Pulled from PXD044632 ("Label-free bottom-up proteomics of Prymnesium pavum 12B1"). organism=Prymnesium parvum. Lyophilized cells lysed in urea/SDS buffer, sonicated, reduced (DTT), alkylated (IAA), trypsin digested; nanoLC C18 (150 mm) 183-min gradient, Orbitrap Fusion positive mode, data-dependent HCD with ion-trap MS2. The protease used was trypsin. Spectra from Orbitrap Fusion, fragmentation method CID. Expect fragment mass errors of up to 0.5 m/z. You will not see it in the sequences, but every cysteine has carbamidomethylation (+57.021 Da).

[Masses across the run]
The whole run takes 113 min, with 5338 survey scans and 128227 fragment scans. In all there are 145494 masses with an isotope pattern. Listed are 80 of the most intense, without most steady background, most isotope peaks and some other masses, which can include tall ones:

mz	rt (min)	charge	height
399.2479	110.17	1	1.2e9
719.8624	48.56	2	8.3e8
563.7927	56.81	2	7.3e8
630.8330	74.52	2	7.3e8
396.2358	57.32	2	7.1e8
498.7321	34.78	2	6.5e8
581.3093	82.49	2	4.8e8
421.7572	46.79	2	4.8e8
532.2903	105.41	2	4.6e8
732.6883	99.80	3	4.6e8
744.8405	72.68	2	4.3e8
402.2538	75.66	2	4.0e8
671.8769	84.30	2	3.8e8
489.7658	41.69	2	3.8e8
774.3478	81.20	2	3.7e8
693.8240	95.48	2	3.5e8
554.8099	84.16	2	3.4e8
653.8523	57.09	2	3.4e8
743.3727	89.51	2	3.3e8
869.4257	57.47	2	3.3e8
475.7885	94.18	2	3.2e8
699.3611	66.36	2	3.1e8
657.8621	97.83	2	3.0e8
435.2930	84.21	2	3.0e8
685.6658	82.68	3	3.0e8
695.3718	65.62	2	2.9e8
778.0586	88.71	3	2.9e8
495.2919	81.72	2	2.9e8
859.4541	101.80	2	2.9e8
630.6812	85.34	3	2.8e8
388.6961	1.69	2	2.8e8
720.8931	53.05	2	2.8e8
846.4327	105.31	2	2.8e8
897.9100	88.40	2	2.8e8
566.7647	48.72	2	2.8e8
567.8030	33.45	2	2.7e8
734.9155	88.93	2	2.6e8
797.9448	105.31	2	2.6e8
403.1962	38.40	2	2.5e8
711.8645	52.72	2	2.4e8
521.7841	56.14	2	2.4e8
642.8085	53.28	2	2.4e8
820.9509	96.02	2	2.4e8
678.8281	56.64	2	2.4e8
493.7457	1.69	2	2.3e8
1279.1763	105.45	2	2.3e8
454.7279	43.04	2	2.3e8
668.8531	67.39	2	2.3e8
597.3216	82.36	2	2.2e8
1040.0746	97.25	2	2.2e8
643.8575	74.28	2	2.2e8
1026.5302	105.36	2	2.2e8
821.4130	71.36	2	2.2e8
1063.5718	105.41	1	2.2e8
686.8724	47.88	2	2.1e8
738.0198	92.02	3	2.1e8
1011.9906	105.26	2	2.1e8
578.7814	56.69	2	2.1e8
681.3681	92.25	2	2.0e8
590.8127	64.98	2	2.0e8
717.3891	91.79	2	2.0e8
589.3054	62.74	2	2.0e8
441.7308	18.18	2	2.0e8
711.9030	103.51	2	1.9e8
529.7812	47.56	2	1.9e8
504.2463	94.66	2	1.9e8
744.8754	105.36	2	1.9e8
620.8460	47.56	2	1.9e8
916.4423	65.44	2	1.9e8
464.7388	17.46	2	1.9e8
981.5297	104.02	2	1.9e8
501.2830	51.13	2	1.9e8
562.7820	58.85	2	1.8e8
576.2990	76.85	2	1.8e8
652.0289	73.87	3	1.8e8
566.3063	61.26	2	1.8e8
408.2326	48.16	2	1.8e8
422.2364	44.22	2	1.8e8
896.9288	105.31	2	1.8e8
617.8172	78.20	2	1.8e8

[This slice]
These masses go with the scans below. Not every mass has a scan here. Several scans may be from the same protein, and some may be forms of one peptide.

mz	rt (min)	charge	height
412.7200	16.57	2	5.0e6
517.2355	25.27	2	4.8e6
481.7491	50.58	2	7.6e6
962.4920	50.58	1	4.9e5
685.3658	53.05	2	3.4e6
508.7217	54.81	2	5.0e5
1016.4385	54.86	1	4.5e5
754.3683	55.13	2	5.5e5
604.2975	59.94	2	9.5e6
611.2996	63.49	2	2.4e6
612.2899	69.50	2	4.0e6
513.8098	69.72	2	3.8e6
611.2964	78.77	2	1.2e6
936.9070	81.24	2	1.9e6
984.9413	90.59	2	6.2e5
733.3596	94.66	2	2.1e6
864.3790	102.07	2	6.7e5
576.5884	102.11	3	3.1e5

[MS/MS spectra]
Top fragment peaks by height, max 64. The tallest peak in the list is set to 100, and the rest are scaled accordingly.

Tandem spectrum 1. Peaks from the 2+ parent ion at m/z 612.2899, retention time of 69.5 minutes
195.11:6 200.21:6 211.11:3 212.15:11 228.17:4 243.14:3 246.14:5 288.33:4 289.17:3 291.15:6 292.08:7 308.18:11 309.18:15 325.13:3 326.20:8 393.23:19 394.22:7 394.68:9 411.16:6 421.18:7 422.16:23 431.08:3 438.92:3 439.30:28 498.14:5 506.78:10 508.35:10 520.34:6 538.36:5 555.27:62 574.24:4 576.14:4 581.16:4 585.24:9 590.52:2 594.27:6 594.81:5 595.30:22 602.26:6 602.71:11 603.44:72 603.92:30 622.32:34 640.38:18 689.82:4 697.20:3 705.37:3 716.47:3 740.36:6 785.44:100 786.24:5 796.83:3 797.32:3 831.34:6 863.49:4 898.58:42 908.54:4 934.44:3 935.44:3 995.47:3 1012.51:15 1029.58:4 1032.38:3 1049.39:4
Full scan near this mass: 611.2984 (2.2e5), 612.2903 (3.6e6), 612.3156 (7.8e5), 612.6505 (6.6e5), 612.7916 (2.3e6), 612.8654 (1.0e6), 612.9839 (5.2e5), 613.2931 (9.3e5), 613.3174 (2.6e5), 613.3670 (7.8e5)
First choice: NPNLYNDFAR (99%)
Fragment assignments: {"195.11": "b_2-NH3", "212.15": "b_2", "228.17": "y_2-H2O", "246.14": "y_2", "308.18": "b_3-H2O", "309.18": "b_3-NH3", "326.20": "b_3", "393.23": "y_3 or y_6²⁺", "421.18": "b_4-H2O", "422.16": "b_4-NH3", "439.30": "b_4", "506.78": "y_8²⁺", "508.35": "y_4", "555.27": "y_9²⁺", "585.24": "b_5-NH3", "602.26": "b_5", "603.44": "p-H2O²⁺", "622.32": "y_5", "716.47": "b_6", "785.44": "y_6", "786.24": "y_6+i", "831.34": "b_7", "898.58": "y_7", "995.47": "y_8-NH3", "1012.51": "y_8"}

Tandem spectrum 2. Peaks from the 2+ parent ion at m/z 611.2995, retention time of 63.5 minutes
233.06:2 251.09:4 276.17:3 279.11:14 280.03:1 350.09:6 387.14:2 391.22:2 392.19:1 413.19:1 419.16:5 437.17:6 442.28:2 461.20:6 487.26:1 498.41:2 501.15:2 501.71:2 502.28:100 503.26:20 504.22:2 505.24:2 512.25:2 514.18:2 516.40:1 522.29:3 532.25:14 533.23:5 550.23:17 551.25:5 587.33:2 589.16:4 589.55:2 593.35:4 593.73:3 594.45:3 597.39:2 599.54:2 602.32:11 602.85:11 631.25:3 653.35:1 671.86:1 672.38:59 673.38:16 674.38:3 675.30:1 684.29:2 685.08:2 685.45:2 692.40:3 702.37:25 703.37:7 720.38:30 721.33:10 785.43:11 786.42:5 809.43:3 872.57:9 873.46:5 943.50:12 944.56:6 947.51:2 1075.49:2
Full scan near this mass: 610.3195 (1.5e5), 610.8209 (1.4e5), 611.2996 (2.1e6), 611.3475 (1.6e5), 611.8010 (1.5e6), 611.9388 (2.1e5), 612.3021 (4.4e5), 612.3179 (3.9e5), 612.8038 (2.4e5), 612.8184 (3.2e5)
First choice: YDASIGIPEEK (99%)
Fragment assignments: {"251.09": "a_2", "276.17": "y_2", "279.11": "b_2", "350.09": "b_3", "419.16": "b_4-H2O", "437.17": "b_4", "502.28": "y_4", "503.26": "y_4+i", "522.29": "a_5", "532.25": "b_5-H2O", "533.23": "b_5-H2O+i", "550.23": "b_5", "551.25": "b_5+i", "602.32": "p-H2O²⁺", "672.38": "y_6", "673.38": "y_6+i", "692.40": "a_7", "702.37": "b_7-H2O", "720.38": "b_7", "721.33": "b_7+i", "785.43": "y_7", "786.42": "y_7+i", "872.57": "y_8", "873.46": "y_8+i", "943.50": "y_9", "944.56": "y_9+i", "1075.49": "b_10"}

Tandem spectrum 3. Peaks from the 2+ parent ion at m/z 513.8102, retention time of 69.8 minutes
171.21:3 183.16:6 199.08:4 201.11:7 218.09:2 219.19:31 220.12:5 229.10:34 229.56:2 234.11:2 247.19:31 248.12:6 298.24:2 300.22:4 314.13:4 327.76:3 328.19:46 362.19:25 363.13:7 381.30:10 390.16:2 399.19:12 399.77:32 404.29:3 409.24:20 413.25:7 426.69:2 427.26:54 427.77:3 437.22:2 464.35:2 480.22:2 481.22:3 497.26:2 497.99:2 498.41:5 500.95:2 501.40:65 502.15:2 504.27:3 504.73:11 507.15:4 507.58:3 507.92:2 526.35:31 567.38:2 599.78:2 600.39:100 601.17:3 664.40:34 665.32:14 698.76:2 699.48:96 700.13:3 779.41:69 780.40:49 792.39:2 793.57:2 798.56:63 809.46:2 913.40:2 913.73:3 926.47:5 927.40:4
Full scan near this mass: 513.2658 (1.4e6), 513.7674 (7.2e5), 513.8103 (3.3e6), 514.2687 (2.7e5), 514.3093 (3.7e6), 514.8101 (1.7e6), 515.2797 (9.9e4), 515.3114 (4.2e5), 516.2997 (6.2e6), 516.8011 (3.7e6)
First choice: LDVVVPSVAK (99%)
Fragment assignments: {"218.09": "y_2", "229.10": "b_2", "328.19": "b_3", "399.19": "a_4", "399.77": "y_8²⁺", "404.29": "y_4", "409.24": "b_4-H2O", "427.26": "b_4", "501.40": "y_5", "504.73": "p-H2O²⁺", "526.35": "b_5", "600.39": "y_6", "699.48": "y_7", "798.56": "y_8", "809.46": "b_8"}

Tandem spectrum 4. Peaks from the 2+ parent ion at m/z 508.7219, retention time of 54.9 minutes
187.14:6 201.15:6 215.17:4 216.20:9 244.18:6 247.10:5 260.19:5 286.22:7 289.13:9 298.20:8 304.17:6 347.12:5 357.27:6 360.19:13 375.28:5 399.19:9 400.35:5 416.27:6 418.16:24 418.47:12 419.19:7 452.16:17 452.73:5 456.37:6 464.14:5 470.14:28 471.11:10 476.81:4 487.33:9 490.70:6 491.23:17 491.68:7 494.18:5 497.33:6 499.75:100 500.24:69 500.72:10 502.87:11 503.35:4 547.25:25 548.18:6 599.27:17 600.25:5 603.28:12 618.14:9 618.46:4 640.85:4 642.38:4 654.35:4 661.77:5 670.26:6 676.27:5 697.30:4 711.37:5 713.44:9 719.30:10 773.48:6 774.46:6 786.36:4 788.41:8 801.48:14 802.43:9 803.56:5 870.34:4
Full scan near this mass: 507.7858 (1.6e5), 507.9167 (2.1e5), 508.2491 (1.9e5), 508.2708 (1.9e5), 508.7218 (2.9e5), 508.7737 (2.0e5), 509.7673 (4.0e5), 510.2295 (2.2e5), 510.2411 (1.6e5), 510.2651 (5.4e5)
First choice: (-17.03)-QWTAEENR (99%)
Fragment assignments: {"289.13": "y_2", "298.20": "b_2", "360.19": "y_6²⁺", "399.19": "b_3", "418.16": "y_3", "452.16": "b_4-H2O", "470.14": "b_4", "471.11": "b_4+i", "499.75": "p-H2O²⁺", "547.25": "y_4", "548.18": "y_4+i", "599.27": "b_5", "618.14": "y_5", "719.30": "y_6"}

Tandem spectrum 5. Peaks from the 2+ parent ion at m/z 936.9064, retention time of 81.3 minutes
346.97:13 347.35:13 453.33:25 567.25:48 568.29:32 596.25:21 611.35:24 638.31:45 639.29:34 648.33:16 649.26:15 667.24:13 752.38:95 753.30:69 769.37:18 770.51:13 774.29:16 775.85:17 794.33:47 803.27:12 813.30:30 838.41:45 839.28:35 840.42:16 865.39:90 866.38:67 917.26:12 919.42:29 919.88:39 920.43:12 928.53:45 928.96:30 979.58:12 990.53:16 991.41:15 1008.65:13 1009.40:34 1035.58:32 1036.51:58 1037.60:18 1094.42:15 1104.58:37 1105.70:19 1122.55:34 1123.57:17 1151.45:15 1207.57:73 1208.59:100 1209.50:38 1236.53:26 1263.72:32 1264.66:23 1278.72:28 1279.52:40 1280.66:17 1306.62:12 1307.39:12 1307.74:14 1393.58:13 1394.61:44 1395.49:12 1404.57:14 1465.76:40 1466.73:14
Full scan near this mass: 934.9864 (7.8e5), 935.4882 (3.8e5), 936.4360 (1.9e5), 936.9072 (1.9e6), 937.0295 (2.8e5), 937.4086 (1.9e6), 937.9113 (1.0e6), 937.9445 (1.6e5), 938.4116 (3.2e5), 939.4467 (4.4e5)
First choice: FTCADAGDGLLNANYDR (99%)
Fragment assignments: {"453.33": "y_3", "567.25": "y_4", "638.31": "y_5", "648.33": "b_6-H2O", "752.38": "y_6", "838.41": "b_8", "865.39": "y_7", "1035.58": "y_9", "1207.57": "y_11", "1278.72": "y_12", "1306.62": "b_13", "1393.58": "y_13"}

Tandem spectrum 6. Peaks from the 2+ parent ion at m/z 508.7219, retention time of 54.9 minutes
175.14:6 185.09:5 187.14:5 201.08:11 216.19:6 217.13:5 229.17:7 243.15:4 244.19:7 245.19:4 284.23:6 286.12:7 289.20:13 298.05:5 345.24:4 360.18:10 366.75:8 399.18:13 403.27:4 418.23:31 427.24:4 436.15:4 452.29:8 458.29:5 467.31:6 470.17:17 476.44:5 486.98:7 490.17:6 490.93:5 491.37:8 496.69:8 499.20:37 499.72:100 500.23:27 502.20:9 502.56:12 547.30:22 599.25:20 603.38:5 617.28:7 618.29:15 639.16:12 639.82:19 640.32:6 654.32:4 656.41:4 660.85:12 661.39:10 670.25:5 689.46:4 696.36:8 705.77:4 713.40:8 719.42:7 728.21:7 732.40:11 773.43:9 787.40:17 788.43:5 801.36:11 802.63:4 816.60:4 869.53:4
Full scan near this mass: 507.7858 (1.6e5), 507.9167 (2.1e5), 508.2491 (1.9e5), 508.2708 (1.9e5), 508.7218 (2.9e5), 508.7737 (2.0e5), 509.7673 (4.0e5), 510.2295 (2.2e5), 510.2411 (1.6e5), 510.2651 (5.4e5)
The same precursor as scan 4 and at about the same time. The peaks in common include that scan's b_4, b_5, y_2, y_3, y_4, y_5, y_6 and y_6²⁺.
First choice: (-17.03)-QWTAEENR (99%)
Fragment assignments: {"175.14": "y_1", "289.20": "y_2", "298.05": "b_2", "360.18": "y_6²⁺", "399.18": "b_3", "418.23": "y_3", "452.29": "b_4-H2O", "470.17": "b_4", "499.72": "p-H2O²⁺", "547.30": "y_4", "599.25": "b_5", "618.29": "y_5", "719.42": "y_6", "728.21": "b_6"}

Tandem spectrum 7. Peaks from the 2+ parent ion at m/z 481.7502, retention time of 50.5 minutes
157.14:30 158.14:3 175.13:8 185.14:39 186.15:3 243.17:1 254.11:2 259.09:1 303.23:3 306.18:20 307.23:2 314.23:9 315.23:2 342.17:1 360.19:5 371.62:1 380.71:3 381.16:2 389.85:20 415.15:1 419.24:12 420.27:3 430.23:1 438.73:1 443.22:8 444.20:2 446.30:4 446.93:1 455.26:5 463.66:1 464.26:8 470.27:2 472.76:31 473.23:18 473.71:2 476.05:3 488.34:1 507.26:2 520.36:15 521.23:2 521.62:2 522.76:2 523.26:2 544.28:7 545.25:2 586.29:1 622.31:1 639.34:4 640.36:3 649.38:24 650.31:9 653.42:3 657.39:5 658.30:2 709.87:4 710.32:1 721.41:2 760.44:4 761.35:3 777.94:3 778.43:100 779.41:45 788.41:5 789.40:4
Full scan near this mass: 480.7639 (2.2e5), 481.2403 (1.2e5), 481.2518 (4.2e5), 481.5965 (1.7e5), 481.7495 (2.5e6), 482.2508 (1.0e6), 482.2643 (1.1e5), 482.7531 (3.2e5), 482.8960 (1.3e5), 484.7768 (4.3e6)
First choice: AIEETIMR (99%)
Fragment assignments: {"157.14": "a_2 or y_1-H2O", "175.13": "y_1", "185.14": "b_2", "306.18": "y_2", "314.23": "b_3", "389.85": "y_6²⁺", "419.24": "y_3", "420.27": "y_3+i", "443.22": "b_4", "444.20": "b_4+i", "446.30": "y_7²⁺", "472.76": "p-H2O²⁺", "520.36": "y_4", "521.23": "y_4+i", "544.28": "b_5", "545.25": "b_5+i", "639.34": "b_6-H2O", "649.38": "y_5", "650.31": "y_5+i", "657.39": "b_6", "658.30": "b_6+i", "778.43": "y_6", "779.41": "y_6+i", "788.41": "b_7"}

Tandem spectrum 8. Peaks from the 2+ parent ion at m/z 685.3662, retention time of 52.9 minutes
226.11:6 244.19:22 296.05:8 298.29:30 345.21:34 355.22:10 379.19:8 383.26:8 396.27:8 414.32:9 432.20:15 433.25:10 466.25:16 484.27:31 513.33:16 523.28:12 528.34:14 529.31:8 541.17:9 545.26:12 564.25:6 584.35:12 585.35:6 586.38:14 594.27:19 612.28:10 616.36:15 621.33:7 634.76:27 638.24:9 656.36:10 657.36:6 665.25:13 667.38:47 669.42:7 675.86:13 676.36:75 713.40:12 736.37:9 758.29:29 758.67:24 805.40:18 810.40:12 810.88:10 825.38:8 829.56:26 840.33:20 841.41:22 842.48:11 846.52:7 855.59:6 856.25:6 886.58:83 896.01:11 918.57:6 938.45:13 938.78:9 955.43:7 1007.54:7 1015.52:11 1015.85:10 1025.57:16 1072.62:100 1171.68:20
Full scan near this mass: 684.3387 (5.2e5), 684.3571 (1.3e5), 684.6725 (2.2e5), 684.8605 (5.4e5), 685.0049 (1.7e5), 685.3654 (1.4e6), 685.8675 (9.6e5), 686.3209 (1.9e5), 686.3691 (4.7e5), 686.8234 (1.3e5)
First choice: TPVGEGAAAAISTPK (99%)
Fragment assignments: {"226.11": "y_2-H2O", "244.19": "y_2", "298.29": "b_3", "345.21": "y_3", "355.22": "b_4", "432.20": "y_4", "466.25": "b_5-H2O", "484.27": "b_5", "513.33": "a_6", "523.28": "b_6-H2O", "528.34": "y_5-NH3", "541.17": "b_6", "545.26": "y_5", "584.35": "a_7", "586.38": "y_13²⁺", "594.27": "b_7-H2O", "612.28": "b_7", "616.36": "y_6", "669.42": "y_7-H2O", "676.36": "p-H2O²⁺", "736.37": "b_9-H2O", "825.38": "b_10", "829.56": "y_9", "886.58": "y_10", "938.45": "b_11", "1007.54": "b_12-H2O", "1015.52": "y_11", "1025.57": "b_12", "1072.62": "y_12", "1171.68": "y_13"}

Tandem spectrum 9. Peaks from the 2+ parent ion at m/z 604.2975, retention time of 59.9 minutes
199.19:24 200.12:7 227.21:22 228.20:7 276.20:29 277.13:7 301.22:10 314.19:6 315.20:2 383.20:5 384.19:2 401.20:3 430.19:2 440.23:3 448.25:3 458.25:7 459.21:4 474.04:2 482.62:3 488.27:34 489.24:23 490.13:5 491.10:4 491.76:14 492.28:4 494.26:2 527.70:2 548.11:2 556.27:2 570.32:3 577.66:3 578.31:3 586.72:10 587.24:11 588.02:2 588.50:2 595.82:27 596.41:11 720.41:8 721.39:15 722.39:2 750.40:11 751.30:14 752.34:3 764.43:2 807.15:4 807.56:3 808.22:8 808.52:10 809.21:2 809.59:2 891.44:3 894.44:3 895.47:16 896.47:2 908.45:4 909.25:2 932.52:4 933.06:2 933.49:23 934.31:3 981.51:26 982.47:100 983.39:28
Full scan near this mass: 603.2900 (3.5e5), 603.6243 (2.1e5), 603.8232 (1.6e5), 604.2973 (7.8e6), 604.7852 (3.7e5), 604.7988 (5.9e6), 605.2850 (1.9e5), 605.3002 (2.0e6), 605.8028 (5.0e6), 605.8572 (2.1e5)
First choice: LISSGFDPDTR (99%)
Fragment assignments: {"199.19": "a_2", "227.21": "b_2", "276.20": "y_2", "314.19": "b_3", "383.20": "b_4-H2O", "401.20": "b_4", "440.23": "b_5-H2O", "458.25": "b_5", "488.27": "y_4", "720.41": "b_7", "750.40": "y_6", "894.44": "y_8", "932.52": "b_9", "981.51": "y_9"}

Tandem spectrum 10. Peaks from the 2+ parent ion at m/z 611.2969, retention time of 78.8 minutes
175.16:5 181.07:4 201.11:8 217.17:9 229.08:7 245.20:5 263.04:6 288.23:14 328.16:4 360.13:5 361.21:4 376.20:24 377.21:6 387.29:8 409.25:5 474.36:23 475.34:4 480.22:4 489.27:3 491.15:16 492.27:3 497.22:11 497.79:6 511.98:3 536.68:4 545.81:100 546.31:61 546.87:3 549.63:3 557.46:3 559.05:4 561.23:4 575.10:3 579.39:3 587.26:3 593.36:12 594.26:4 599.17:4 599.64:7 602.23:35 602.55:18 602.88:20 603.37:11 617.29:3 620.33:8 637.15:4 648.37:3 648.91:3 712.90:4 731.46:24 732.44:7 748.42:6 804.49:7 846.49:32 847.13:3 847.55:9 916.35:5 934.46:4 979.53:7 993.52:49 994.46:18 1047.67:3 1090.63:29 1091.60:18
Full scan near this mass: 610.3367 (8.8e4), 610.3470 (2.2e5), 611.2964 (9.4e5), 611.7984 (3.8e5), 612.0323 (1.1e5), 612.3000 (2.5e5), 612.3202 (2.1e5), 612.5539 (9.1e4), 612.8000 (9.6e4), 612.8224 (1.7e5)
First choice: MPFDEQSVLR (99%)
Fragment assignments: {"175.16": "y_1", "201.11": "a_2", "229.08": "b_2", "288.23": "y_2", "376.20": "b_3", "377.21": "b_3+i", "387.29": "y_3", "474.36": "y_4", "475.34": "y_4+i", "491.15": "b_4", "492.27": "b_4+i", "497.22": "y_8²⁺", "545.81": "y_9²⁺", "620.33": "b_5", "731.46": "y_6", "732.44": "y_6+i", "748.42": "b_6", "846.49": "y_7", "916.35": "b_8-H2O", "934.46": "b_8", "993.52": "y_8", "994.46": "y_8+i", "1090.63": "y_9", "1091.60": "y_9+i"}

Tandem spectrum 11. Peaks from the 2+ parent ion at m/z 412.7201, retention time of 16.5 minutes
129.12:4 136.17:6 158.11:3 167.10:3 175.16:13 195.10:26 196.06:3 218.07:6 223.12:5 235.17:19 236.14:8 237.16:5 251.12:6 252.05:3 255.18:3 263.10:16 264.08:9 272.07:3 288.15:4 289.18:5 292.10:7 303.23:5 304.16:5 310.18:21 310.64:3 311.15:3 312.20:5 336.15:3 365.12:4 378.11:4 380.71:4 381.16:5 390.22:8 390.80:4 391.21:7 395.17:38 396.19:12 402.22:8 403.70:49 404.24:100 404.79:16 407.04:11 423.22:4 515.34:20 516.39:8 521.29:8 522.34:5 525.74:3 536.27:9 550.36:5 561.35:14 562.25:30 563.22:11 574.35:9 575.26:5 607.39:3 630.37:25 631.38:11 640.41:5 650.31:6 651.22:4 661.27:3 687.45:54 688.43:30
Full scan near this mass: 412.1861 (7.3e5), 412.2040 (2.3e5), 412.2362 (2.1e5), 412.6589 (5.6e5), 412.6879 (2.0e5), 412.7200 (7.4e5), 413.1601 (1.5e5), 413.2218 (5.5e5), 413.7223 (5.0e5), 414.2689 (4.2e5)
First choice: HGDLLNR (99%)
Fragment assignments: {"158.11": "y_1-NH3", "167.10": "a_2", "175.16": "y_1", "195.10": "b_2", "289.18": "y_2", "292.10": "b_3-H2O", "310.18": "b_3", "395.17": "a_4", "402.22": "y_3", "403.70": "p-H2O²⁺", "423.22": "b_4", "515.34": "y_4", "516.39": "y_4+i", "536.27": "b_5", "630.37": "y_5", "631.38": "y_5+i", "650.31": "b_6", "687.45": "y_6", "688.43": "y_6+i"}

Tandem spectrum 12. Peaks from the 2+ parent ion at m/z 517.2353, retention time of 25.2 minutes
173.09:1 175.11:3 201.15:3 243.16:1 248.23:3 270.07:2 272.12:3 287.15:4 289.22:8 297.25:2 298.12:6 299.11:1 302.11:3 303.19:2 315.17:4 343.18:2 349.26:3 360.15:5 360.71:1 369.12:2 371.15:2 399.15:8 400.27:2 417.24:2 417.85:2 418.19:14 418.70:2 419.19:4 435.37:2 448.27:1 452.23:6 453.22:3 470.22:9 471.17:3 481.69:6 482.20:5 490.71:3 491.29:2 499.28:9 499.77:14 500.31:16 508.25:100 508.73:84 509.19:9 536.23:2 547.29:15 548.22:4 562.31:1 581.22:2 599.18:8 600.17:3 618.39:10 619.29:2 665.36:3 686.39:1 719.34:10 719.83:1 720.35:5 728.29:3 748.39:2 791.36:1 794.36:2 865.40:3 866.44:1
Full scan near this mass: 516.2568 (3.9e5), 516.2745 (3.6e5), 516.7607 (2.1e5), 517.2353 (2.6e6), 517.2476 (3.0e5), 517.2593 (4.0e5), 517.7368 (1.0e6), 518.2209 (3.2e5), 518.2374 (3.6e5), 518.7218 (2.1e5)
Relative to scan 4, the neutral mass is about 17.03 Da heavier. The peaks in common include that scan's y_2, y_3, y_4, y_5, y_6 and y_6²⁺. Shifted by that mass: that scan's b_2 to 315.17.
First choice: QWTAEENR (99%)
Fragment assignments: {"175.11": "y_1", "272.12": "y_2-NH3", "287.15": "a_2", "289.22": "y_2", "298.12": "b_2-NH3", "315.17": "b_2", "360.15": "y_6²⁺", "399.15": "b_3-NH3", "418.19": "y_3", "470.22": "b_4-NH3", "471.17": "b_4-NH3+i", "508.25": "p-H2O²⁺", "547.29": "y_4", "548.22": "y_4+i", "599.18": "b_5-NH3", "600.17": "b_5-NH3+i", "618.39": "y_5", "619.29": "y_5+i", "719.34": "y_6", "728.29": "b_6-NH3"}

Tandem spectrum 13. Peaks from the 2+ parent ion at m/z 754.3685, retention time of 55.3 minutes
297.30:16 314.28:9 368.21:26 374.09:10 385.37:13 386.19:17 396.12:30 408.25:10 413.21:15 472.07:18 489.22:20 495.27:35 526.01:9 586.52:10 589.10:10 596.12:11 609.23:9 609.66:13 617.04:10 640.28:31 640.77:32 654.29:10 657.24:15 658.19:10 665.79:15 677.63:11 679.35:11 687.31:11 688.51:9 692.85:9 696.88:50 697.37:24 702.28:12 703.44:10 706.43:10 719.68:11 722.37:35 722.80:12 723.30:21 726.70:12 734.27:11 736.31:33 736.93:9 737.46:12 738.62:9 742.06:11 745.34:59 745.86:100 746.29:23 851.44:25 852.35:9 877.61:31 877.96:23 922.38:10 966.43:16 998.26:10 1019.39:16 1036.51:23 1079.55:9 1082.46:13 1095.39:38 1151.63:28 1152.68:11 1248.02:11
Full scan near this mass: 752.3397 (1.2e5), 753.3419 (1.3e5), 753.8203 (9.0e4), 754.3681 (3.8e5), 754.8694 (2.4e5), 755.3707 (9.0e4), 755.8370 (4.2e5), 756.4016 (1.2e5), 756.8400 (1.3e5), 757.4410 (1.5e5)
First choice: DIKDNAELNSFNK (99%)
Fragment assignments: {"408.25": "y_3", "495.27": "y_4", "609.23": "y_5", "640.77": "y_11²⁺", "657.24": "b_6", "696.88": "y_12²⁺", "722.37": "y_6", "745.86": "p-H2O²⁺", "851.44": "y_7", "852.35": "y_7+i", "922.38": "y_8", "1036.51": "y_9", "1082.46": "b_10-H2O", "1151.63": "y_10", "1152.68": "y_10+i"}

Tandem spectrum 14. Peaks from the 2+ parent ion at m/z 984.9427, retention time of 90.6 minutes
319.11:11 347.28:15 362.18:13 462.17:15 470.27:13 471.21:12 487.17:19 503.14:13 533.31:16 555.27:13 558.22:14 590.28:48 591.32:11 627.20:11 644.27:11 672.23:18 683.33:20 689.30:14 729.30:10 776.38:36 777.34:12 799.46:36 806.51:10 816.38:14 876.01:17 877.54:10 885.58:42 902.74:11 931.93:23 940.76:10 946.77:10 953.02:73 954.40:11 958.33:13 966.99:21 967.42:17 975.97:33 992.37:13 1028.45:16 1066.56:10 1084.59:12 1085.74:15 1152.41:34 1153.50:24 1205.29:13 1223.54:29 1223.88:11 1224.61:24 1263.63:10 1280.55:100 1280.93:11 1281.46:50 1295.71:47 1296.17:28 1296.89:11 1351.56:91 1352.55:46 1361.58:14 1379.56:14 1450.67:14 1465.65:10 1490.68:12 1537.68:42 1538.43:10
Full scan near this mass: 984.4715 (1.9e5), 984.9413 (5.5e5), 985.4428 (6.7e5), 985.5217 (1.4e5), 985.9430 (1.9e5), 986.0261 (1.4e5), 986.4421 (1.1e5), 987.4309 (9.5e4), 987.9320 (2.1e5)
First choice: GNFISVAGACDTWGADATR (99%)
Fragment assignments: {"319.11": "b_3", "347.28": "y_3", "462.17": "y_4", "533.31": "y_5", "590.28": "y_6", "591.32": "y_6+i", "689.30": "b_7", "729.30": "b_8-NH3", "776.38": "y_7", "777.34": "y_7+i", "799.46": "b_9-H2O", "877.54": "y_8", "975.97": "p-H2O²⁺", "992.37": "y_9", "1152.41": "y_10", "1153.50": "y_10+i", "1223.54": "y_11", "1280.55": "y_12", "1351.56": "y_13", "1352.55": "y_13+i", "1361.58": "b_13-H2O", "1379.56": "b_13", "1450.67": "y_14", "1490.68": "b_15-NH3", "1537.68": "y_15"}

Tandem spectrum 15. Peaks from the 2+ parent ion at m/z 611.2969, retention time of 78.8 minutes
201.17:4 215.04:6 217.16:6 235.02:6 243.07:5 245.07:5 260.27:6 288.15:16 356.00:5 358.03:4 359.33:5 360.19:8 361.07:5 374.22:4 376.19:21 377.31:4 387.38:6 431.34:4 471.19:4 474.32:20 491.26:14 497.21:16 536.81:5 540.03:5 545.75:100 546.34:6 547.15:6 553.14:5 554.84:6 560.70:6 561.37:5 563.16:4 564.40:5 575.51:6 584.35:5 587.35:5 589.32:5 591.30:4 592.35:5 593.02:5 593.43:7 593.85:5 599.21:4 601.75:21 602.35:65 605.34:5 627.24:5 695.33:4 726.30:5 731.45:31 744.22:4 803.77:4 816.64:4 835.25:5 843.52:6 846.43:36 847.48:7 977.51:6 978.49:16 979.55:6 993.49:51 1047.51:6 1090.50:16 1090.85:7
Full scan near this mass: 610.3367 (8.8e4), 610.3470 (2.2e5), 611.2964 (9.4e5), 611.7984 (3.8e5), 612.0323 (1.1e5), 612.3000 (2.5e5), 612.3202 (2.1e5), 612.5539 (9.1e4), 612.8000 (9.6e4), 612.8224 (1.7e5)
Same precursor as scan 10 and at about the same time. Shared peaks include that scan's y_3, y_4, y_6, y_7, y_8, y_8²⁺, y_9 and y_9²⁺.
First choice: MPFDEQSVLR (99%)
Fragment assignments: {"201.17": "a_2", "288.15": "y_2", "376.19": "b_3", "377.31": "b_3+i", "387.38": "y_3", "474.32": "y_4", "491.26": "b_4", "497.21": "y_8²⁺", "545.75": "y_9²⁺", "584.35": "y_5-H2O", "731.45": "y_6", "835.25": "b_7", "846.43": "y_7", "847.48": "y_7+i", "993.49": "y_8", "1047.51": "b_9", "1090.50": "y_9"}

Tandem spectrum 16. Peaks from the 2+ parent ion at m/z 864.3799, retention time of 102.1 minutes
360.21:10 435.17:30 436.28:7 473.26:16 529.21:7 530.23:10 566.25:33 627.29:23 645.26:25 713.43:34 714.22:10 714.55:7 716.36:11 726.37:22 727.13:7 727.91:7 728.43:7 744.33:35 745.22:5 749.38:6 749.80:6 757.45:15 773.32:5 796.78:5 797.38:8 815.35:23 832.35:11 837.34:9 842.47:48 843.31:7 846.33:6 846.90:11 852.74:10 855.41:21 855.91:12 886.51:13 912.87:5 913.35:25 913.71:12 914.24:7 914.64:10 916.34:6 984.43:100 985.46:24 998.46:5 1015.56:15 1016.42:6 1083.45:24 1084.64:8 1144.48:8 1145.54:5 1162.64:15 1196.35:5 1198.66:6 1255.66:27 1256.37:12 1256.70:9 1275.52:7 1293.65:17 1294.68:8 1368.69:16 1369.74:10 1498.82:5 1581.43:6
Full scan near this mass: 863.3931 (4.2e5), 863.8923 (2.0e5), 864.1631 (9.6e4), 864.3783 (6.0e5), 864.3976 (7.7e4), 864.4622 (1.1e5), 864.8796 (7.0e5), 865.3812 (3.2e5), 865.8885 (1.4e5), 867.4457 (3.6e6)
First choice: TEELGDVAAEFMCQK (99%)
Fragment assignments: {"360.21": "b_3", "435.17": "y_3", "436.28": "y_3+i", "473.26": "b_4", "530.23": "b_5", "566.25": "y_4", "627.29": "b_6-H2O", "645.26": "b_6", "713.43": "y_5", "716.36": "a_7", "726.37": "b_7-H2O", "744.33": "b_7", "745.22": "b_7+i", "749.38": "y_13²⁺", "797.38": "b_8-H2O", "815.35": "b_8", "842.47": "y_6", "843.31": "y_6+i", "855.41": "p-H2O²⁺", "886.51": "b_9", "913.35": "y_7", "984.43": "y_8", "985.46": "y_8+i", "998.46": "b_10-NH3", "1015.56": "b_10", "1016.42": "b_10+i", "1083.45": "y_9", "1084.64": "y_9+i", "1144.48": "b_11-H2O", "1145.54": "b_11-H2O+i", "1162.64": "b_11", "1198.66": "y_10", "1255.66": "y_11", "1275.52": "b_12-H2O", "1293.65": "b_12", "1294.68": "b_12+i", "1368.69": "y_12", "1369.74": "y_12+i"}

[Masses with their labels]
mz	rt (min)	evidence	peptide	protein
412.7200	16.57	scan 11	HGDLLNR	Acyl-[acyl-carrier-protein] desaturase (A0AB34JQP6)
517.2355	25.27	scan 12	QWTAEENR	Acyl-[acyl-carrier-protein] desaturase (A0AB34JQP6)
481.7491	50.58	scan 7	AIEETIMR	Acyl-[acyl-carrier-protein] desaturase (A0AB34JQP6)
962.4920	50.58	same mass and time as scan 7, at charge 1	AIEETIMR	Acyl-[acyl-carrier-protein] desaturase (A0AB34JQP6)
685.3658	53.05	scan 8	TPVGEGAAAAISTPK	leucine--tRNA ligase (A0AB34K324)
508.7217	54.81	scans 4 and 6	(-17.03)-QWTAEENR	Acyl-[acyl-carrier-protein] desaturase (A0AB34JQP6)
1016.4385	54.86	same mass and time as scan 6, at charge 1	(-17.03)-QWTAEENR	Acyl-[acyl-carrier-protein] desaturase (A0AB34JQP6)
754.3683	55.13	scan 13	DIKDNAELNSFNK	leucine--tRNA ligase (A0AB34K324)
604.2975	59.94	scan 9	LISSGFDPDTR	Acyl-[acyl-carrier-protein] desaturase (A0AB34JQP6)
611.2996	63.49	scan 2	YDASIGIPEEK	leucine--tRNA ligase (A0AB34K324)
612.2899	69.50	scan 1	NPNLYNDFAR	Acyl-[acyl-carrier-protein] desaturase (A0AB34JQP6)
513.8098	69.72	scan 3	LDVVVPSVAK	Acyl-[acyl-carrier-protein] desaturase (A0AB34JQP6)
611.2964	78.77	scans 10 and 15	MPFDEQSVLR	leucine--tRNA ligase (A0AB34K324)
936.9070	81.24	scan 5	FTCADAGDGLLNANYDR	leucine--tRNA ligase (A0AB34K324)
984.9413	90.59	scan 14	GNFISVAGACDTWGADATR	leucine--tRNA ligase (A0AB34K324)
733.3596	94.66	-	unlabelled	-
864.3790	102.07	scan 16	TEELGDVAAEFMCQK	leucine--tRNA ligase (A0AB34K324)
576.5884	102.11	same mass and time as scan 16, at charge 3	TEELGDVAAEFMCQK	leucine--tRNA ligase (A0AB34K324)

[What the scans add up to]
- Scans 1, 3, 4, 6, 7, 9, 11 and 12: 6 peptides of Acyl-[acyl-carrier-protein] desaturase (AB1Y20_017947, A0AB34JQP6). These scans cover residues 33-42, 179-193, 205-223 and 316-325 of its 404 residues.
- Scans 2, 5, 8, 10, 13, 14, 15 and 16: 7 peptides of leucine--tRNA ligase (AB1Y20_009959, A0AB34K324). These scans cover residues 537-551, 749-759, 827-862, 1082-1094, 1121-1130 and 1182-1196 of its 1244 residues.